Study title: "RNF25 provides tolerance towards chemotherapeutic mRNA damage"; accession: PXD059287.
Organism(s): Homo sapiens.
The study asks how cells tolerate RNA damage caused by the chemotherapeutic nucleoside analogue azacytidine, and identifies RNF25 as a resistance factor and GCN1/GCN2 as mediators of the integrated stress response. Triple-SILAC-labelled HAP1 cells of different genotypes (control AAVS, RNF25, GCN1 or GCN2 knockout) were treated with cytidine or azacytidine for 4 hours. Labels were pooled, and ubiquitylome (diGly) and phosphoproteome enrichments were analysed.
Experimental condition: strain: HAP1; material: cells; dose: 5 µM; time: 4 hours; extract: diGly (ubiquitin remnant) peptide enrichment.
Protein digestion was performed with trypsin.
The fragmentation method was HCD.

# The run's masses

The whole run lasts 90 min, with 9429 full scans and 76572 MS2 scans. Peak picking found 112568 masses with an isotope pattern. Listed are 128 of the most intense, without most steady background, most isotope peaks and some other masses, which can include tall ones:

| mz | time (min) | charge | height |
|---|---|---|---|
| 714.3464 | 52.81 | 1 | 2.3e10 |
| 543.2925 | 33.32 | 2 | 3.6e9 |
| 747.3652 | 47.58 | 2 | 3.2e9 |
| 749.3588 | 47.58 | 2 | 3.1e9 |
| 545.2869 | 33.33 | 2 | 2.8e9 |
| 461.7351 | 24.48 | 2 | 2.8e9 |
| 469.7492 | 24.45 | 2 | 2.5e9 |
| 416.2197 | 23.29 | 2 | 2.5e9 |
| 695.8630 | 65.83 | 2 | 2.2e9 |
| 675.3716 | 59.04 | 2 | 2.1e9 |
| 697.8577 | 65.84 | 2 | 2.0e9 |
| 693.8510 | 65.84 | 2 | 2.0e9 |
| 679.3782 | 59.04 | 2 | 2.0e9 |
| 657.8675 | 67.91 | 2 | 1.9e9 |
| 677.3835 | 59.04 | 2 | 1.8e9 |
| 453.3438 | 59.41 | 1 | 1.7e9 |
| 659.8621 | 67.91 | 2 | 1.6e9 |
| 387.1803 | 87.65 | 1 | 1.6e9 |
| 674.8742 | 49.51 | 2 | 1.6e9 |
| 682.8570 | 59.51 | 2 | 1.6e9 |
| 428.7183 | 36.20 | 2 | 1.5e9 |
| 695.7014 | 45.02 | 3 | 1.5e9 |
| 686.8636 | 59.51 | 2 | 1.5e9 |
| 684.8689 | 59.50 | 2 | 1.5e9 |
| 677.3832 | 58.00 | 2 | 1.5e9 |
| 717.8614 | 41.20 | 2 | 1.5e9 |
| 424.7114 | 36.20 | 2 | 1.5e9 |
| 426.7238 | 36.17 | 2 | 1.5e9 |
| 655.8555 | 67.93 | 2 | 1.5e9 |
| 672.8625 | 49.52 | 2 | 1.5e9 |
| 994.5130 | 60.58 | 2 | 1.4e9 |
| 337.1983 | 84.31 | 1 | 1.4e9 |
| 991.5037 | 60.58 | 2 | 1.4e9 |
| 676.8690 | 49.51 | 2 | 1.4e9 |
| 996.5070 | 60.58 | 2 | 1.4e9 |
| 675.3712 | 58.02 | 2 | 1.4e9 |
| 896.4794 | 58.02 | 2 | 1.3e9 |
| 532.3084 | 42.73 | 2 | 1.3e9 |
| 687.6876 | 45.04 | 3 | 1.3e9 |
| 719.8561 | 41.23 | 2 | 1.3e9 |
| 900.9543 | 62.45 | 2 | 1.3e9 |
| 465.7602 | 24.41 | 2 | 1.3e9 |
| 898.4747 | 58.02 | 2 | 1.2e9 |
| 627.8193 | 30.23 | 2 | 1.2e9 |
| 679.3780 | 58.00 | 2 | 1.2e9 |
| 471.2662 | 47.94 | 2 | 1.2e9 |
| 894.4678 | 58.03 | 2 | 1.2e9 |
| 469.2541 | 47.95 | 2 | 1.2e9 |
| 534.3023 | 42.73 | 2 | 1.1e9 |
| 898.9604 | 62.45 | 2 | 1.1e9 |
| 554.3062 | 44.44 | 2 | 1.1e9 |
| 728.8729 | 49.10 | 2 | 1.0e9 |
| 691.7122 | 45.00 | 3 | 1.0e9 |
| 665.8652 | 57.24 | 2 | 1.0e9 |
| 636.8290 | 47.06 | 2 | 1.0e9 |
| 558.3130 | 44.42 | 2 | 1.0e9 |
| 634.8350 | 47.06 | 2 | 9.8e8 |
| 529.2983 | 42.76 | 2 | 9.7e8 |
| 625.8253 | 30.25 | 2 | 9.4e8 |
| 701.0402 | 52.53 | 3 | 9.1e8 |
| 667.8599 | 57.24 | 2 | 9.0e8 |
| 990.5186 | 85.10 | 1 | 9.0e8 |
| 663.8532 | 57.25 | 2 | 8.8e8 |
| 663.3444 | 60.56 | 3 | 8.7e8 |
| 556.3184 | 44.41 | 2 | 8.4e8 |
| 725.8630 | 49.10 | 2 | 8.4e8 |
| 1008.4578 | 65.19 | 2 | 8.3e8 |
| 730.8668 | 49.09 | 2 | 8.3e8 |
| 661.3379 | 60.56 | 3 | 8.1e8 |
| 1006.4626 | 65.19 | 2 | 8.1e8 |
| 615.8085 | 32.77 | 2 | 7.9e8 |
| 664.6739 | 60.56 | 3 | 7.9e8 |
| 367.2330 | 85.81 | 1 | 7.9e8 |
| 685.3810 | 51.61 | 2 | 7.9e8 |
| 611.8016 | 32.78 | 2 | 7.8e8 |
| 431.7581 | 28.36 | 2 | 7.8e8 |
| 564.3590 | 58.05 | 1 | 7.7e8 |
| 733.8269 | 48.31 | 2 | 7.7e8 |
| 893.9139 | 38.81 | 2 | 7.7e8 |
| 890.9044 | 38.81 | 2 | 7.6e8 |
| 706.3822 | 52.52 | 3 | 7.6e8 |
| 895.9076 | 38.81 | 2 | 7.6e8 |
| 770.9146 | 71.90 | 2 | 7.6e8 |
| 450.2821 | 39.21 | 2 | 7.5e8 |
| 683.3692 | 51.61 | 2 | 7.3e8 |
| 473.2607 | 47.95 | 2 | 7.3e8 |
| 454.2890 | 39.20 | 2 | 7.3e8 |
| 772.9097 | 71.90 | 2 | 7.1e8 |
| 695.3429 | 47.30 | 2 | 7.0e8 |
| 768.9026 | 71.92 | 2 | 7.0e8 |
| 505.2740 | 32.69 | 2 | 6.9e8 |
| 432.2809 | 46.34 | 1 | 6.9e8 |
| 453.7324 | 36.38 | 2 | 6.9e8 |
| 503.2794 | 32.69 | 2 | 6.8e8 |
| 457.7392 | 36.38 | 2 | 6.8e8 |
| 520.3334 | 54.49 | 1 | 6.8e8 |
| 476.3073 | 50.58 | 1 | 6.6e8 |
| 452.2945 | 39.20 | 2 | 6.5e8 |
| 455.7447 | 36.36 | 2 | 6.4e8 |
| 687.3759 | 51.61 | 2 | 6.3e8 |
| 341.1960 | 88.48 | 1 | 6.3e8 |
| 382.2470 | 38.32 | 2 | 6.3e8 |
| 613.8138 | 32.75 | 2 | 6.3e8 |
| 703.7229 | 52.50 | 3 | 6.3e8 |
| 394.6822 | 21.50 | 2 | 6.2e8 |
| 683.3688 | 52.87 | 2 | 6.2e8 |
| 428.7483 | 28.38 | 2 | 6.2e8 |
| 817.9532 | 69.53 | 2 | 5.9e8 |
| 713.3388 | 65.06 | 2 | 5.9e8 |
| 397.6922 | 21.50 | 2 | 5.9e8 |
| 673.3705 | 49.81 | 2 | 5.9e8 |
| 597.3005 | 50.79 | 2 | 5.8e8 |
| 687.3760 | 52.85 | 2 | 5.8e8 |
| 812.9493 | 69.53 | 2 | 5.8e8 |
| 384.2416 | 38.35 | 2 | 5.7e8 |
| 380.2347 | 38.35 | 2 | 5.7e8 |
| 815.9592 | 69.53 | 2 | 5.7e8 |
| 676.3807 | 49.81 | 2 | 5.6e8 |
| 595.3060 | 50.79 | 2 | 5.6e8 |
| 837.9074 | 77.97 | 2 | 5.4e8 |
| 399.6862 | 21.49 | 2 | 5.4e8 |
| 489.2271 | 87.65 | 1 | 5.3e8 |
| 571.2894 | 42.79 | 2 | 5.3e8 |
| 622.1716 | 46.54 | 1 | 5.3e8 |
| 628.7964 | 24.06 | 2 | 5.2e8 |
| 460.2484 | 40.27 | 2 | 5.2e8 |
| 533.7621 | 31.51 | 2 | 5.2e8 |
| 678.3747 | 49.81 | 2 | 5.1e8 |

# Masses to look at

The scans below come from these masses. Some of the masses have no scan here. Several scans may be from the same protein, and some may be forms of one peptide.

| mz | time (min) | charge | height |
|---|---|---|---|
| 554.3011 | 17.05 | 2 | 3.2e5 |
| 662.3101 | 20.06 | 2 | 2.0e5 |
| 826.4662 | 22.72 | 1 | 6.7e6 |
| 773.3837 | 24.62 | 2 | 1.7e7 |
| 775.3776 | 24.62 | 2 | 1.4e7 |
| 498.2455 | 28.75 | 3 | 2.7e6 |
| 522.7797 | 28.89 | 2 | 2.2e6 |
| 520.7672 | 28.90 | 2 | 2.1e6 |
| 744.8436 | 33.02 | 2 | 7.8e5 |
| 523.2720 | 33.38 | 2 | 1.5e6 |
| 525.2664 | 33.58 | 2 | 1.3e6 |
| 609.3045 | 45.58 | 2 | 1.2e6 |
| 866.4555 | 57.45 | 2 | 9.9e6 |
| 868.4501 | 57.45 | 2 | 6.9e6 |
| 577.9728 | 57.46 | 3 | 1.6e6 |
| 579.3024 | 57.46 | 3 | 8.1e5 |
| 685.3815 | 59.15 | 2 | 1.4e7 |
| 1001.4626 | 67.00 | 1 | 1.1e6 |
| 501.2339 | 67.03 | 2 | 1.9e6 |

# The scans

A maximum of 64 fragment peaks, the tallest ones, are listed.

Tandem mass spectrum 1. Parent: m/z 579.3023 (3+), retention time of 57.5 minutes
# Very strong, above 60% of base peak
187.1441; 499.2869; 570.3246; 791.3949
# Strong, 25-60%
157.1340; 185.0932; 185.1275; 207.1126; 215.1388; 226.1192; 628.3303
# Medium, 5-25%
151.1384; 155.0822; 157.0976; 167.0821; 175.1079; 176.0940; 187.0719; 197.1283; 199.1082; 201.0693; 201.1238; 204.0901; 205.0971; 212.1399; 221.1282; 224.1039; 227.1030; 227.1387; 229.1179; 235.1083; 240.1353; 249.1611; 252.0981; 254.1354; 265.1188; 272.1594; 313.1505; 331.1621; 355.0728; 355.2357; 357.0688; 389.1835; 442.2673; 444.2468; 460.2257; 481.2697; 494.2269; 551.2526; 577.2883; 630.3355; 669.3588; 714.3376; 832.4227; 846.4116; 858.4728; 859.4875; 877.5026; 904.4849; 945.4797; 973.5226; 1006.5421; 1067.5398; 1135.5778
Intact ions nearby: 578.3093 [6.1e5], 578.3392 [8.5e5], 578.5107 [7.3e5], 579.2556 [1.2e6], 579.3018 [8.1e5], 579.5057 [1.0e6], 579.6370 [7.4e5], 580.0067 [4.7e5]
Matched peaks: 185.13 y1, 272.16 y2, 442.27 y4, 499.29 y5, 628.33 y6, 791.39 y7, 904.48 y8, 1067.54 y9, 331.16 b3, 444.25 b4, 669.36 b6, 832.42 b7, 185.09 b2-H2O, 313.15 b3-H2O, 175.11 a2, 389.18 PQY internal
Plausible peptides:
* TTQIPQYLYEGGISR(+10.01): very high, 99%
Protein: ATP-dependent RNA helicase DHX33 (DHX33, Q9H6R0)

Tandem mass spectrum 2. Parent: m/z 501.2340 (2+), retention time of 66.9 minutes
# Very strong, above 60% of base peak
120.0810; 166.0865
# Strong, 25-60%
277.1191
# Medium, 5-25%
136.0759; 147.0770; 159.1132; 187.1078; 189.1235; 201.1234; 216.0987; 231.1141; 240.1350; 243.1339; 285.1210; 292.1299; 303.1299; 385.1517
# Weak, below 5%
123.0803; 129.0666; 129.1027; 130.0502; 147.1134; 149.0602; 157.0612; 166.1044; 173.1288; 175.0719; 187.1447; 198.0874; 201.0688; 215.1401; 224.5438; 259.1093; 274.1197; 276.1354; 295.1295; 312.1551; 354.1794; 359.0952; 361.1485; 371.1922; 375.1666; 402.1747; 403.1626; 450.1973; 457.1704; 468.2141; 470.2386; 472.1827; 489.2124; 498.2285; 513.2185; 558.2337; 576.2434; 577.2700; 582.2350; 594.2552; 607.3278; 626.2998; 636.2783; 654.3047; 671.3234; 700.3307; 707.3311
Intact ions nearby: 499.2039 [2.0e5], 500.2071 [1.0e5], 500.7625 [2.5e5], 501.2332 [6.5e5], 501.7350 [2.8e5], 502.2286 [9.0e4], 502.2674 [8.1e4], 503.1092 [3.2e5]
Matched peaks: 166.09 y1, 295.13 y2, 175.07 b2, 303.13 b3, 450.20 b4, 594.26 b6, 707.33 b7, 277.12 y2-H2O, 157.06 b2-H2O, 285.12 b3-H2O, 489.21 b5-H2O, 576.24 b6-H2O, 147.08 a2, 173.13 SL-CO internal, 198.09 SQ-H2O internal, 201.12 SL internal, 215.14 LE-CO internal, 216.10 SQ internal, 243.13 LE internal, 274.12 FGS-H2O internal, 276.14 QF internal, 292.13 FGS internal, 120.08 imm. F
Plausible peptides:
* SSQFGSLEF: very high, 98%
Protein: Anaphase-promoting complex subunit CDC26 (CDC26, Q8NHZ8)

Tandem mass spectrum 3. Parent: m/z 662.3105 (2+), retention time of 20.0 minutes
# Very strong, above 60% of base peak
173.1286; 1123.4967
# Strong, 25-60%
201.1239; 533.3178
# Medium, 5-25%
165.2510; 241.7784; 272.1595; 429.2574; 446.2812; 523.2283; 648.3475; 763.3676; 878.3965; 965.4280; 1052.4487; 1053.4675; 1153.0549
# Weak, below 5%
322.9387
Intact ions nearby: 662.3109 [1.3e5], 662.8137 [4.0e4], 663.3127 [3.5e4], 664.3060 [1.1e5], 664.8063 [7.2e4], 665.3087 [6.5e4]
Matched peaks: 446.28 y4, 533.32 y5, 648.35 y6, 763.37 y7, 878.40 y8, 965.43 y9, 1052.45 y10, 1123.50 y11, 201.12 b2, 272.16 b3, 429.26 y4-NH3, 173.13 a2
Plausible peptides:
* TVASSDDDSPPAR(+6.02): very high, 99%
Protein: B-cell CLL/lymphoma 9 protein (BCL9, O00512)

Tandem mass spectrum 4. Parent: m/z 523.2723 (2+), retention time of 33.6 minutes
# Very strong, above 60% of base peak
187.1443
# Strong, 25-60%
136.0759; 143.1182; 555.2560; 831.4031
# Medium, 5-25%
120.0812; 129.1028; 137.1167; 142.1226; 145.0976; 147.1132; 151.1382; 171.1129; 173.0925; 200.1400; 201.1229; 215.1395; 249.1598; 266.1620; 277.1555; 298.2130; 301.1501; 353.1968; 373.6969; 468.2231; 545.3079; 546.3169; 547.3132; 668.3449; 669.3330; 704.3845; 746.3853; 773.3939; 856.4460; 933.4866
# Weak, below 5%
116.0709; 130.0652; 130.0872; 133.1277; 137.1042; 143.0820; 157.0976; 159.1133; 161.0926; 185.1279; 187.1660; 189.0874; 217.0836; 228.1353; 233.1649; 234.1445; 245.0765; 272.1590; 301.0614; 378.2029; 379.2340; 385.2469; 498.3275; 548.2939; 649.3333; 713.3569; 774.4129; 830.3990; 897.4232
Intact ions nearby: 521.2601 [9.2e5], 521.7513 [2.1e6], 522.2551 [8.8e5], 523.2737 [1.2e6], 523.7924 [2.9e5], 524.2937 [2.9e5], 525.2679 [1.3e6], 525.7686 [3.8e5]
Matched peaks: 151.14 y1, 266.16 y2, 353.20 y3, 468.22 y4, 555.26 y5, 668.34 y6, 831.40 y7, 215.14 b2, 378.20 b3, 133.13 y1-H2O, 187.14 a2, 201.12 IS internal, 249.16 LY-CO internal, 277.16 LY internal, 136.08 imm. Y
Plausible peptides:
* TLYISDSDK(+4.03): very high, 99%
Protein: Recombining binding protein suppressor of hairless (RBPJ, Q06330)

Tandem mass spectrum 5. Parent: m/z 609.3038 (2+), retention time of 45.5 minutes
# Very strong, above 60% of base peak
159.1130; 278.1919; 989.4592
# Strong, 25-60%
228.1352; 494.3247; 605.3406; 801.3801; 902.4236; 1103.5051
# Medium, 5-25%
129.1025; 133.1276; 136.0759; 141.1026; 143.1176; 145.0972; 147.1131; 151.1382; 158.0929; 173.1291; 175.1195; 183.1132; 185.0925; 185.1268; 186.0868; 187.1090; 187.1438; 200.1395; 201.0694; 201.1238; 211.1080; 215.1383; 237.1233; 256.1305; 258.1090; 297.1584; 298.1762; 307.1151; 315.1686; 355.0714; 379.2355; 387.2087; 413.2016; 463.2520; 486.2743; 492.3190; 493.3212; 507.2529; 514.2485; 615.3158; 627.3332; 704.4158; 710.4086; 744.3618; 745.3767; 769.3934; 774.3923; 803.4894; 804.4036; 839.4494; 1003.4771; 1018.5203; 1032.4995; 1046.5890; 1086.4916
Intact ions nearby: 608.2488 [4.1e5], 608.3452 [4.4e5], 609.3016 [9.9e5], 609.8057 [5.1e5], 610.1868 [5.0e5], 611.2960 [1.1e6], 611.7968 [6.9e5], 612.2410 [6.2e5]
Matched peaks: 147.11 y1, 463.25 y5, 804.40 y7, 1032.50 y9, 186.09 b2, 129.10 y1-H2O, 158.09 a2
Plausible peptides:
* NADLC[+125.0477]IASGTK: low, 50%
* something else: low, 50%
Protein: Recombining binding protein suppressor of hairless (RBPJ, Q06330), if the peptide is right

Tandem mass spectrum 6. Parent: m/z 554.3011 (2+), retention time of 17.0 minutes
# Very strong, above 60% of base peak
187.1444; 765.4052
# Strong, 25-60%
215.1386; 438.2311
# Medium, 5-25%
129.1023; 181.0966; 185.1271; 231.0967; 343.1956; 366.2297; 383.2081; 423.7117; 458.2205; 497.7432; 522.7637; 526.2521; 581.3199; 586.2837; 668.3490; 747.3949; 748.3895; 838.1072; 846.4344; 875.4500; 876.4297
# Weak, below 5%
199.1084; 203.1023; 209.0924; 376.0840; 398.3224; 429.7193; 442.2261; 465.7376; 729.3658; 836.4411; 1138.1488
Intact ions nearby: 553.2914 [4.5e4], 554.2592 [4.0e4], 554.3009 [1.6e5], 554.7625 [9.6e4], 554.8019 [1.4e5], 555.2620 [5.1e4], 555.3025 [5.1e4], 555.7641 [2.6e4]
Matched peaks: 366.23 y3, 581.32 y5, 668.35 y6, 765.41 y7, 383.21 y7++, 215.14 b2, 343.20 b3, 747.39 y7-H2O, 748.39 y7-NH3, 875.45 y8-H2O, 876.43 y8-NH3, 438.23 y8-H2O++, 187.14 a2
Plausible peptides:
* TLQPSSQNTK(+4.03): very high, 99%
Protein: Chromatin assembly factor 1 subunit B (CHAF1B, Q13112)

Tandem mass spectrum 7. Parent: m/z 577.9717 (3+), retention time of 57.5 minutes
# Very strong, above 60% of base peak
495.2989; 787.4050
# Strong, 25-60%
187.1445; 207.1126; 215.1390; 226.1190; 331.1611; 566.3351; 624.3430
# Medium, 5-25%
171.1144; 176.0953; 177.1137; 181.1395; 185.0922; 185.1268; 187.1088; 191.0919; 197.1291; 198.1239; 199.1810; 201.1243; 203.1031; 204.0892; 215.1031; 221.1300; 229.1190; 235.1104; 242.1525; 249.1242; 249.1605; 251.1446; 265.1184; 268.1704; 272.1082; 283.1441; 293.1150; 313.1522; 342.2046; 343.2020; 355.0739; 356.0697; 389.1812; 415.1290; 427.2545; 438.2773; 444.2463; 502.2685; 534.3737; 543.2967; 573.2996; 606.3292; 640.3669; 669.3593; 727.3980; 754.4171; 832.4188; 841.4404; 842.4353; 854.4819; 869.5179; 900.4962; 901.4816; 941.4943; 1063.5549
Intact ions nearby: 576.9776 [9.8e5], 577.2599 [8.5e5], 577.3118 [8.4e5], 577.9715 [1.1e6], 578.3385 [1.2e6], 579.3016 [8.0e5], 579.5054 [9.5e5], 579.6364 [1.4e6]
Compared with scan 1, this peptide measures about 3.99 Da lighter. The peaks in common include that scan's b3, b4, b6 and b7. Moved by the same mass: that scan's y1 to 181.14, y2 to 268.17, y4 to 438.28, y5 to 495.30, y6 to 624.34.
Matched peaks: 181.14 y1, 268.17 y2, 438.28 y4, 495.30 y5, 624.34 y6, 787.41 y7, 900.50 y8, 1063.55 y9, 203.10 b2, 331.16 b3, 444.25 b4, 669.36 b6, 832.42 b7, 251.14 y2-NH3, 606.33 y6-H2O, 185.09 b2-H2O, 313.15 b3-H2O, 171.11 GI internal, 198.12 PQ-CO internal, 201.12 IS internal, 226.12 PQ internal, 242.15 QI internal, 265.12 YE-CO internal, 293.12 YE internal, 389.18 PQY internal, 502.27 IPQY internal
Plausible peptides:
* TTQIPQYLYEGGISR(+6.02): very high, 99%
Protein: ATP-dependent RNA helicase DHX33 (DHX33, Q9H6R0)

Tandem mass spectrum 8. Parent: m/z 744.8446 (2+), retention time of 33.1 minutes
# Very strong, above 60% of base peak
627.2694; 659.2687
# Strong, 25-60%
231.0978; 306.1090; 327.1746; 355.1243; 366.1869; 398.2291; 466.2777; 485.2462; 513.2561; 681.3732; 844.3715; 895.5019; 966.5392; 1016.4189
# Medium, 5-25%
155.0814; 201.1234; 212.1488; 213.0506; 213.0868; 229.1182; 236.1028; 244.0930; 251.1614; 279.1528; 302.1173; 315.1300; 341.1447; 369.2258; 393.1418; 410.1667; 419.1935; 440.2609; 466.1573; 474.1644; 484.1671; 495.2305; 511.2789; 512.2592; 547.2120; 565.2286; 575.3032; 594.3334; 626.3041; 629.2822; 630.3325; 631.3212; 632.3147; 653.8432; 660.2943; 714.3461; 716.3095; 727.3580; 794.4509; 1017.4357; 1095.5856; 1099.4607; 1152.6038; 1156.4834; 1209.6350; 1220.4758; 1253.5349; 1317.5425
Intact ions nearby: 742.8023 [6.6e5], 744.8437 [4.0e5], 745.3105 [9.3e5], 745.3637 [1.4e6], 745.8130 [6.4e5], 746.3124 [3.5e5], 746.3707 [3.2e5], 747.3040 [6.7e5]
Matched peaks: 231.10 y2, 229.12 b2, 714.35 b5, 213.09 y2-H2O, 201.12 a2
Plausible peptides:
* LDENK(+114.04)GGTESLDP: high, 90%
Protein: Chromatin assembly factor 1 subunit B (CHAF1B, Q13112)

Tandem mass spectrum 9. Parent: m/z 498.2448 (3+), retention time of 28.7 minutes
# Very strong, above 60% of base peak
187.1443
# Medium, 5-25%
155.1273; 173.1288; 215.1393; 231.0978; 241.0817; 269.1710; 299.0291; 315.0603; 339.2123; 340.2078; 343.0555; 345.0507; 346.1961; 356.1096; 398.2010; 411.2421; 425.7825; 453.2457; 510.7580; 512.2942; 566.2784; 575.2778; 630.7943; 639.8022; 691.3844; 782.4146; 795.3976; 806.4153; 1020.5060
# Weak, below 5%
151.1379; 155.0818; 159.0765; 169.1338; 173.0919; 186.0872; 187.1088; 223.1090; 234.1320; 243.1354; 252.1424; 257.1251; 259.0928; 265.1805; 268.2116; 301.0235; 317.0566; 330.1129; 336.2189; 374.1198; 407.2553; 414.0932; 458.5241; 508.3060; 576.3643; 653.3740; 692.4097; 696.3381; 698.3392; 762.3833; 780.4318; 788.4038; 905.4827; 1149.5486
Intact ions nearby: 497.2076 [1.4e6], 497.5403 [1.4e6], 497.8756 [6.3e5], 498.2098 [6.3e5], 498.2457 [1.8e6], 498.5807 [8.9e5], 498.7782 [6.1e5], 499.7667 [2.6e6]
Matched peaks: 155.13 y1, 339.21 y3, 576.36 y5, 691.38 y6, 346.20 y6++, 806.42 y7, 905.48 y8, 453.25 y8++, 1020.51 y9, 510.76 y9++, 1149.55 y10, 575.28 y10++, 639.80 y11++, 696.34 y12++, 215.14 b2, 788.40 y7-H2O, 566.28 y10-H2O++, 630.79 y11-H2O++, 187.14 a2, 231.10 EE-CO internal, 241.08 EE-H2O internal, 243.14 LE internal, 259.09 EE internal, 356.11 EED-H2O internal, 374.12 EED internal
Plausible peptides:
* TLEEDVDDR(+10.01)APSK(+8.01): very high, 99%
Protein: Nucleolar GTP-binding protein 2 (GNL2, Q13823)

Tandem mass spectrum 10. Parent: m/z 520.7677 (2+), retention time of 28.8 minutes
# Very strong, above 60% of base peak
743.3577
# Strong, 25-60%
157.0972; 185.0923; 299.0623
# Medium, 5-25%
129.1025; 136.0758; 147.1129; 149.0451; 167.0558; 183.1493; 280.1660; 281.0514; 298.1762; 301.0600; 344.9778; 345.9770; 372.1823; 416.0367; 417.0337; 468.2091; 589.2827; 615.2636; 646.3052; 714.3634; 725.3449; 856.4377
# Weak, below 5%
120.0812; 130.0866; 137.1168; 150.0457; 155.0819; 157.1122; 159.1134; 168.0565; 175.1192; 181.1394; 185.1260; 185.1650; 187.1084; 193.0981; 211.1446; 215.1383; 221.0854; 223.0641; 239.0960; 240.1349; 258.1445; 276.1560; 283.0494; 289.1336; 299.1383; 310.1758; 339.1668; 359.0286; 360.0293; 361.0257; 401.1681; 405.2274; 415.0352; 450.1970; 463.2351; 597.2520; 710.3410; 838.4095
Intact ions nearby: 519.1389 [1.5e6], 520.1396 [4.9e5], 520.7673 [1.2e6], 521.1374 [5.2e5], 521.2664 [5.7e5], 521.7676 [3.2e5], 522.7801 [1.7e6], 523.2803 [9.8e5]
Matched peaks: 147.11 y1, 276.16 y2, 589.28 y5, 646.31 y6, 743.36 y7, 372.18 y7++, 856.44 y8, 185.09 b2, 298.18 b3, 129.10 y1-H2O, 130.09 y1-NH3, 258.14 y2-H2O, 725.34 y7-H2O, 280.17 b3-H2O, 157.10 a2, 155.08 PG internal, 183.15 PL-CO internal, 211.14 PL internal, 339.17 PGPS internal, 468.21 PGPSE internal, 597.25 PGPSEE internal
Plausible peptides:
* SPLPGPSEEK: very high, 99%
Protein: Chromatin assembly factor 1 subunit B (CHAF1B, Q13112)

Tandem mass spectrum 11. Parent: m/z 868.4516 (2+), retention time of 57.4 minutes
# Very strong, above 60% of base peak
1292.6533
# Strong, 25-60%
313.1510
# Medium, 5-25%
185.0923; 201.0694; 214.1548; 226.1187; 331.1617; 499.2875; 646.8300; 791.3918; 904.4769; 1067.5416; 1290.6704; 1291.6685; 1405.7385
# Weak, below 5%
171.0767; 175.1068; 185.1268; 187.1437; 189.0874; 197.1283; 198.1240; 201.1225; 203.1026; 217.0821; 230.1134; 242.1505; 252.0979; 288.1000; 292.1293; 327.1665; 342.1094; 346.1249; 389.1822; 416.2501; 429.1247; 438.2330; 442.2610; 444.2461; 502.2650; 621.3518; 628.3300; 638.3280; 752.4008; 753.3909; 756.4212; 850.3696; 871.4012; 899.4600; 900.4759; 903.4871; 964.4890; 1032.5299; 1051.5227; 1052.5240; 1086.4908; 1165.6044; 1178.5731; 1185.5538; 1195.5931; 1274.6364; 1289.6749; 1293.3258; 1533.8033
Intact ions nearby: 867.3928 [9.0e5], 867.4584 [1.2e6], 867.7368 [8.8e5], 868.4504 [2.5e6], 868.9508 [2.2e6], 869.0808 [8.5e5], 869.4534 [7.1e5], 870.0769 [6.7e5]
The same neutral mass as scan 1, at another charge and at about the same time. Recurring here: that scan's b4, y1, y4, y5, y6, y7, y8 and y9.
Matched peaks: 185.13 y1, 442.26 y4, 499.29 y5, 628.33 y6, 791.39 y7, 904.48 y8, 1067.54 y9, 1195.59 y10, 1292.65 y11, 646.83 y11++, 1405.74 y12, 1533.80 y13, 203.10 b2, 331.16 b3, 444.25 b4, 1178.57 y10-NH3, 1274.64 y11-H2O, 185.09 b2-H2O, 313.15 b3-H2O, 175.11 a2, 416.25 a4, 198.12 PQ-CO internal, 201.12 IS internal, 214.15 QI-CO internal, 226.12 PQ internal, 230.11 TQ internal, 242.15 QI internal, 292.13 QY internal, 389.18 PQY internal, 502.27 IPQY internal
Plausible peptides:
* TTQIPQYLYEGGISR(+10.01): very high, 99%
Protein: ATP-dependent RNA helicase DHX33 (DHX33, Q9H6R0)

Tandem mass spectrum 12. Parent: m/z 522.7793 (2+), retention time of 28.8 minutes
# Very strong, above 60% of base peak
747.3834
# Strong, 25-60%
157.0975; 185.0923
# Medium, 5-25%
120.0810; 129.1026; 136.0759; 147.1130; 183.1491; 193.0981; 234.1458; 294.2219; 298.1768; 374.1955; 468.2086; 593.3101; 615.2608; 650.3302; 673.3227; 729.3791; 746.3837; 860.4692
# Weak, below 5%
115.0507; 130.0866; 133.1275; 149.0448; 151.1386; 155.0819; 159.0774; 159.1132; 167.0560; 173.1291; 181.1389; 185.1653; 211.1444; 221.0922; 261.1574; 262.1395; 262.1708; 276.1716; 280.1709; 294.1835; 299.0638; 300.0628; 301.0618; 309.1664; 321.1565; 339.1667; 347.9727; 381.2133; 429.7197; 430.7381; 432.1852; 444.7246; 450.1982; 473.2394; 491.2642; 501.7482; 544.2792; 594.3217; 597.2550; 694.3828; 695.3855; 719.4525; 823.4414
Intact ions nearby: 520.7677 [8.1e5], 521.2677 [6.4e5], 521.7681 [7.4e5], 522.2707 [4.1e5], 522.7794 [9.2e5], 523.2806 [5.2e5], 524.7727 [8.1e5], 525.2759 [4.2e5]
Compared with scan 10, the neutral mass is about 4.02 Da heavier. Shared peaks include that scan's b2 and b3. Shifted by that mass, divided by the ion's charge: that scan's y1 to 151.14, y5 to 593.31, y6 to 650.33, y7 to 747.38, y7++ to 374.20.
Matched peaks: 151.14 y1, 593.31 y5, 650.33 y6, 747.38 y7, 374.20 y7++, 860.47 y8, 430.74 y8++, 185.09 b2, 298.18 b3, 133.13 y1-H2O, 262.17 y2-H2O, 729.38 y7-H2O, 157.10 a2, 155.08 PG internal, 183.15 PL-CO internal, 211.14 PL internal, 339.17 PGPS internal, 468.21 PGPSE internal, 597.26 PGPSEE internal
Plausible peptides:
* SPLPGPSEEK(+4.03): very high, 99%
Protein: Chromatin assembly factor 1 subunit B (CHAF1B, Q13112)

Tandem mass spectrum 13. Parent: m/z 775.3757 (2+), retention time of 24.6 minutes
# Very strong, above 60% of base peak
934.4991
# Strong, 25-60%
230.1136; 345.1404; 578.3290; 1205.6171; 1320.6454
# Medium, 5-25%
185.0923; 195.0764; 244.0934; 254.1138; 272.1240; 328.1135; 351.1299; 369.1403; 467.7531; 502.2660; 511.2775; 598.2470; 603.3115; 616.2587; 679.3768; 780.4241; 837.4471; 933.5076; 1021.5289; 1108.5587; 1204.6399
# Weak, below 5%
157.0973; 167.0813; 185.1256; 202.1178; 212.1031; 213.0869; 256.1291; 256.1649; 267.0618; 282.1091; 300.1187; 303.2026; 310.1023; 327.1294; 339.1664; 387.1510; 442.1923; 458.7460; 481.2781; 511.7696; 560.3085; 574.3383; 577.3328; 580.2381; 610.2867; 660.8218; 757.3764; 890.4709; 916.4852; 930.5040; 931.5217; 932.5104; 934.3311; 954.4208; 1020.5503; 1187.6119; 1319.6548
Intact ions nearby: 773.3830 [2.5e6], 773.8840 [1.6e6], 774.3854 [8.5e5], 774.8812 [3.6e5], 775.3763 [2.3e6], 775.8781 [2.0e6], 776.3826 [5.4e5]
Matched peaks: 185.13 y1, 256.16 y2, 481.28 y4, 578.33 y5, 679.38 y6, 780.42 y7, 837.45 y8, 934.50 y9, 467.75 y9++, 1021.53 y10, 1108.56 y11, 1205.62 y12, 603.31 y12++, 1320.65 y13, 660.82 y13++, 230.11 b2, 345.14 b3, 442.19 b4, 616.26 b6, 916.49 y9-H2O, 458.75 y9-H2O++, 502.27 y10-H2O++, 1187.61 y12-H2O, 212.10 b2-H2O, 213.09 b2-NH3, 327.13 b3-H2O, 328.11 b3-NH3, 598.25 b6-H2O, 954.42 b10-H2O, 202.12 a2, 157.10 PS-CO internal, 167.08 PS-H2O internal, 185.09 PS internal, 244.09 QD internal, 254.11 PSS-H2O internal, 256.13 PGT internal, 272.12 PSS internal, 282.11 DPS-H2O internal, 300.12 DPS internal, 387.15 DPSS internal
Plausible peptides:
* TQDPSSPGTTPPQAR(+10.01): very high, 99%
Protein: Chromatin assembly factor 1 subunit B (CHAF1B, Q13112)

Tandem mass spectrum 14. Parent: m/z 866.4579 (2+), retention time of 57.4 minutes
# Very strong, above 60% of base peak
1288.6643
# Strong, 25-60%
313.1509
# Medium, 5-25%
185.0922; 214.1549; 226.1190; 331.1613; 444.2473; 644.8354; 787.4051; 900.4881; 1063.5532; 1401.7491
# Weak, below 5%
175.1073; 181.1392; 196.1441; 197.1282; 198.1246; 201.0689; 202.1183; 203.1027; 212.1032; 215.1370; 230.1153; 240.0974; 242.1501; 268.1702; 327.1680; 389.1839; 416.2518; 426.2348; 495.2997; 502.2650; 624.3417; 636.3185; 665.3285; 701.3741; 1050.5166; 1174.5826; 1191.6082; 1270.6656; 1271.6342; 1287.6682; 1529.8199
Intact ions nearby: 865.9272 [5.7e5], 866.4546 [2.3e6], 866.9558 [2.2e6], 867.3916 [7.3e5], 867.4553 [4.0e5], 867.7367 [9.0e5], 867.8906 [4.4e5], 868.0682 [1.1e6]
The same neutral mass as scan 7, in a different charge state and at about the same time. The peaks in common include that scan's b4, y1, y2, y5, y6, y7, y8 and y9.
Matched peaks: 181.14 y1, 268.17 y2, 495.30 y5, 624.34 y6, 787.41 y7, 900.49 y8, 1063.55 y9, 1191.61 y10, 1288.66 y11, 644.84 y11++, 1401.75 y12, 701.37 y12++, 1529.82 y13, 203.10 b2, 331.16 b3, 444.25 b4, 1174.58 y10-NH3, 1271.63 y11-NH3, 636.32 y11-NH3++, 185.09 b2-H2O, 313.15 b3-H2O, 426.23 b4-H2O, 175.11 a2, 416.25 a4, 198.12 PQ-CO internal, 202.12 TQ-CO internal, 212.10 TQ-H2O internal, 214.15 QI-CO internal, 226.12 PQ internal, 230.12 TQ internal, 242.15 QI internal, 389.18 PQY internal, 502.27 IPQY internal, 665.33 PQYLY internal
Plausible peptides:
* TTQIPQYLYEGGISR(+6.02): very high, 99%
Protein: ATP-dependent RNA helicase DHX33 (DHX33, Q9H6R0)

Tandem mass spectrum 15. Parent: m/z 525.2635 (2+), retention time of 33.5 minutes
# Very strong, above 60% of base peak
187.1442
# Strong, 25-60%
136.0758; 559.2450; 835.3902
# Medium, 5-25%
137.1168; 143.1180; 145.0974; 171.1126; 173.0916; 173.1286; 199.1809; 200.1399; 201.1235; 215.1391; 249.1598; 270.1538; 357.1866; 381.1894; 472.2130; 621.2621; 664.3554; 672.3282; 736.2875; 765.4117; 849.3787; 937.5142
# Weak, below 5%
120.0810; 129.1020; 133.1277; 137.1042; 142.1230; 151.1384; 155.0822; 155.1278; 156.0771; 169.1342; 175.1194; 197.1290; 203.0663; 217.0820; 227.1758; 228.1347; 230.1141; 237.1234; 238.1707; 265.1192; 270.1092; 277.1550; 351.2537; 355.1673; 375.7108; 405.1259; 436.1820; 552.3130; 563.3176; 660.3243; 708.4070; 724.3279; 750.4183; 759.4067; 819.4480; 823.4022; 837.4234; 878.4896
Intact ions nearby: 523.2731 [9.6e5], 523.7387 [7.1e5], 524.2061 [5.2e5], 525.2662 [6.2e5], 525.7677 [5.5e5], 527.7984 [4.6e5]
Against scan 4, this peptide measures about 3.98 Da heavier. The peaks in common include that scan's b2. Shifted by that mass: that scan's y3 to 357.19, y4 to 472.21, y5 to 559.25, y6 to 672.33, y7 to 835.39.
Matched peaks: 155.13 y1, 270.15 y2, 357.19 y3, 472.21 y4, 559.25 y5, 672.33 y6, 835.39 y7, 215.14 b2, 137.12 y1-H2O, 197.13 b2-H2O, 187.14 a2, 173.13 IS-CO internal, 201.12 IS internal, 203.07 SD internal, 249.16 LY-CO internal, 277.16 LY internal, 405.13 SDSD internal, 136.08 imm. Y
Plausible peptides:
* TLYISDSDK(+8.01): very high, 99%
Protein: Recombining binding protein suppressor of hairless (RBPJ, Q06330)

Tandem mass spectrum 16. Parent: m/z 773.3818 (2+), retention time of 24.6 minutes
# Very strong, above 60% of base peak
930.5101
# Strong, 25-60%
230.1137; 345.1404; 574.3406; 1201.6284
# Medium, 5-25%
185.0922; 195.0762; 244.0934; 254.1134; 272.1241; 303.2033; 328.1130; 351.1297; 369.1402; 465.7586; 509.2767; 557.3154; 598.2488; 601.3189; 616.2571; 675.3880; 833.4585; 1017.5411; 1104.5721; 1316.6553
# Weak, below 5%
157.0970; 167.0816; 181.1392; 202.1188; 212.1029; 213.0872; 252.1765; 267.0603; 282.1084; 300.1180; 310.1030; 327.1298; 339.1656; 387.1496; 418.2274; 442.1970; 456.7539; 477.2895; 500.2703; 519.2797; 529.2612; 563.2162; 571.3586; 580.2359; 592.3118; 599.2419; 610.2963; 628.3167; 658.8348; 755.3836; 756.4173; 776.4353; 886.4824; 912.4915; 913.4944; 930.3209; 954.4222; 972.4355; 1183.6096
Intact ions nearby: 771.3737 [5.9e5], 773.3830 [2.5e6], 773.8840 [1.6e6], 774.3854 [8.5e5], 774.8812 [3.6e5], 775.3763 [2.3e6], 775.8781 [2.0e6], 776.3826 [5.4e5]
Relative to scan 13, the neutral mass is about 3.99 Da lighter. The peaks in common include that scan's b2, b3, b4 and b6. Moved by the same mass: that scan's y1 to 181.14, y2 to 252.18, y4 to 477.29, y5 to 574.34, y6 to 675.39.
Matched peaks: 181.14 y1, 252.18 y2, 477.29 y4, 574.34 y5, 675.39 y6, 776.44 y7, 833.46 y8, 930.51 y9, 465.76 y9++, 1017.54 y10, 509.28 y10++, 1104.57 y11, 1201.63 y12, 601.32 y12++, 1316.66 y13, 658.83 y13++, 230.11 b2, 345.14 b3, 442.20 b4, 616.26 b6, 972.44 b10, 557.32 y5-NH3, 912.49 y9-H2O, 456.75 y9-H2O++, 500.27 y10-H2O++, 1183.61 y12-H2O, 592.31 y12-H2O++, 212.10 b2-H2O, 213.09 b2-NH3, 327.13 b3-H2O, 328.11 b3-NH3, 598.25 b6-H2O, 954.42 b10-H2O, 202.12 a2, 157.10 PS-CO internal, 167.08 PS-H2O internal, 185.09 PS internal, 244.09 QD internal, 254.11 PSS-H2O internal, 272.12 PSS internal, 282.11 DPS-H2O internal, 300.12 DPS internal, 387.15 DPSS internal
Plausible peptides:
* TQDPSSPGTTPPQAR(+6.02): very high, 99%
Protein: Chromatin assembly factor 1 subunit B (CHAF1B, Q13112)

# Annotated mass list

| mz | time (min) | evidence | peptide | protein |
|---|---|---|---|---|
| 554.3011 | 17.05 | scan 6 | TLQPSSQNTK(+4.03) | CHAF1B |
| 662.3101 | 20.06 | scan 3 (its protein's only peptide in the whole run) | TVASSDDDSPPAR(+6.02) | BCL9 (rests on one peptide) |
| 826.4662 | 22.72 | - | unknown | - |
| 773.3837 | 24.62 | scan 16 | TQDPSSPGTTPPQAR(+6.02) | CHAF1B |
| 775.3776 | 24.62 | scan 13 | TQDPSSPGTTPPQAR(+10.01) | CHAF1B |
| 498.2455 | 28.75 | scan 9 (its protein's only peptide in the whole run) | TLEEDVDDR(+10.01)APSK(+8.01) | GNL2 (rests on one peptide) |
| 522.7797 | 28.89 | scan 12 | SPLPGPSEEK(+4.03) | CHAF1B |
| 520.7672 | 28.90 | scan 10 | SPLPGPSEEK | CHAF1B |
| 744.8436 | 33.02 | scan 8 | LDENK(+114.04)GGTESLDP | CHAF1B |
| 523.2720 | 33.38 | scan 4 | TLYISDSDK(+4.03) | RBPJ |
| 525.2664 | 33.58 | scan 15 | TLYISDSDK(+8.01) | RBPJ |
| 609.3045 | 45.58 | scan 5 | NADLC[+125.0477]IASGTK (uncertain) | RBPJ, if the peptide is right |
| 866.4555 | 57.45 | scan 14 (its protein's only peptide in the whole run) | TTQIPQYLYEGGISR(+6.02) | DHX33 (rests on one peptide) |
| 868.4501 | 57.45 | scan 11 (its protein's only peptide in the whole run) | TTQIPQYLYEGGISR(+10.01) | DHX33 (rests on one peptide) |
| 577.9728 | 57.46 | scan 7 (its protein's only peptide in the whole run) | TTQIPQYLYEGGISR(+6.02) | DHX33 (rests on one peptide) |
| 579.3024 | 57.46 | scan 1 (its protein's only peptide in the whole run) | TTQIPQYLYEGGISR(+10.01) | DHX33 (rests on one peptide) |
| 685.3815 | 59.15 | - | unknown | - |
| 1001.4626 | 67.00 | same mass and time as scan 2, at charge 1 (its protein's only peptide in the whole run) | SSQFGSLEF | CDC26 (rests on one peptide) |
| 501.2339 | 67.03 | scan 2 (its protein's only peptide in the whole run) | SSQFGSLEF | CDC26 (rests on one peptide) |

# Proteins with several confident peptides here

- Scans 6, 8, 10, 12, 13 and 16: 4 peptides of Chromatin assembly factor 1 subunit B (CHAF1B, Q13112). These scans cover residues 424-438, 458-477 and 547-559 of its 559 residues.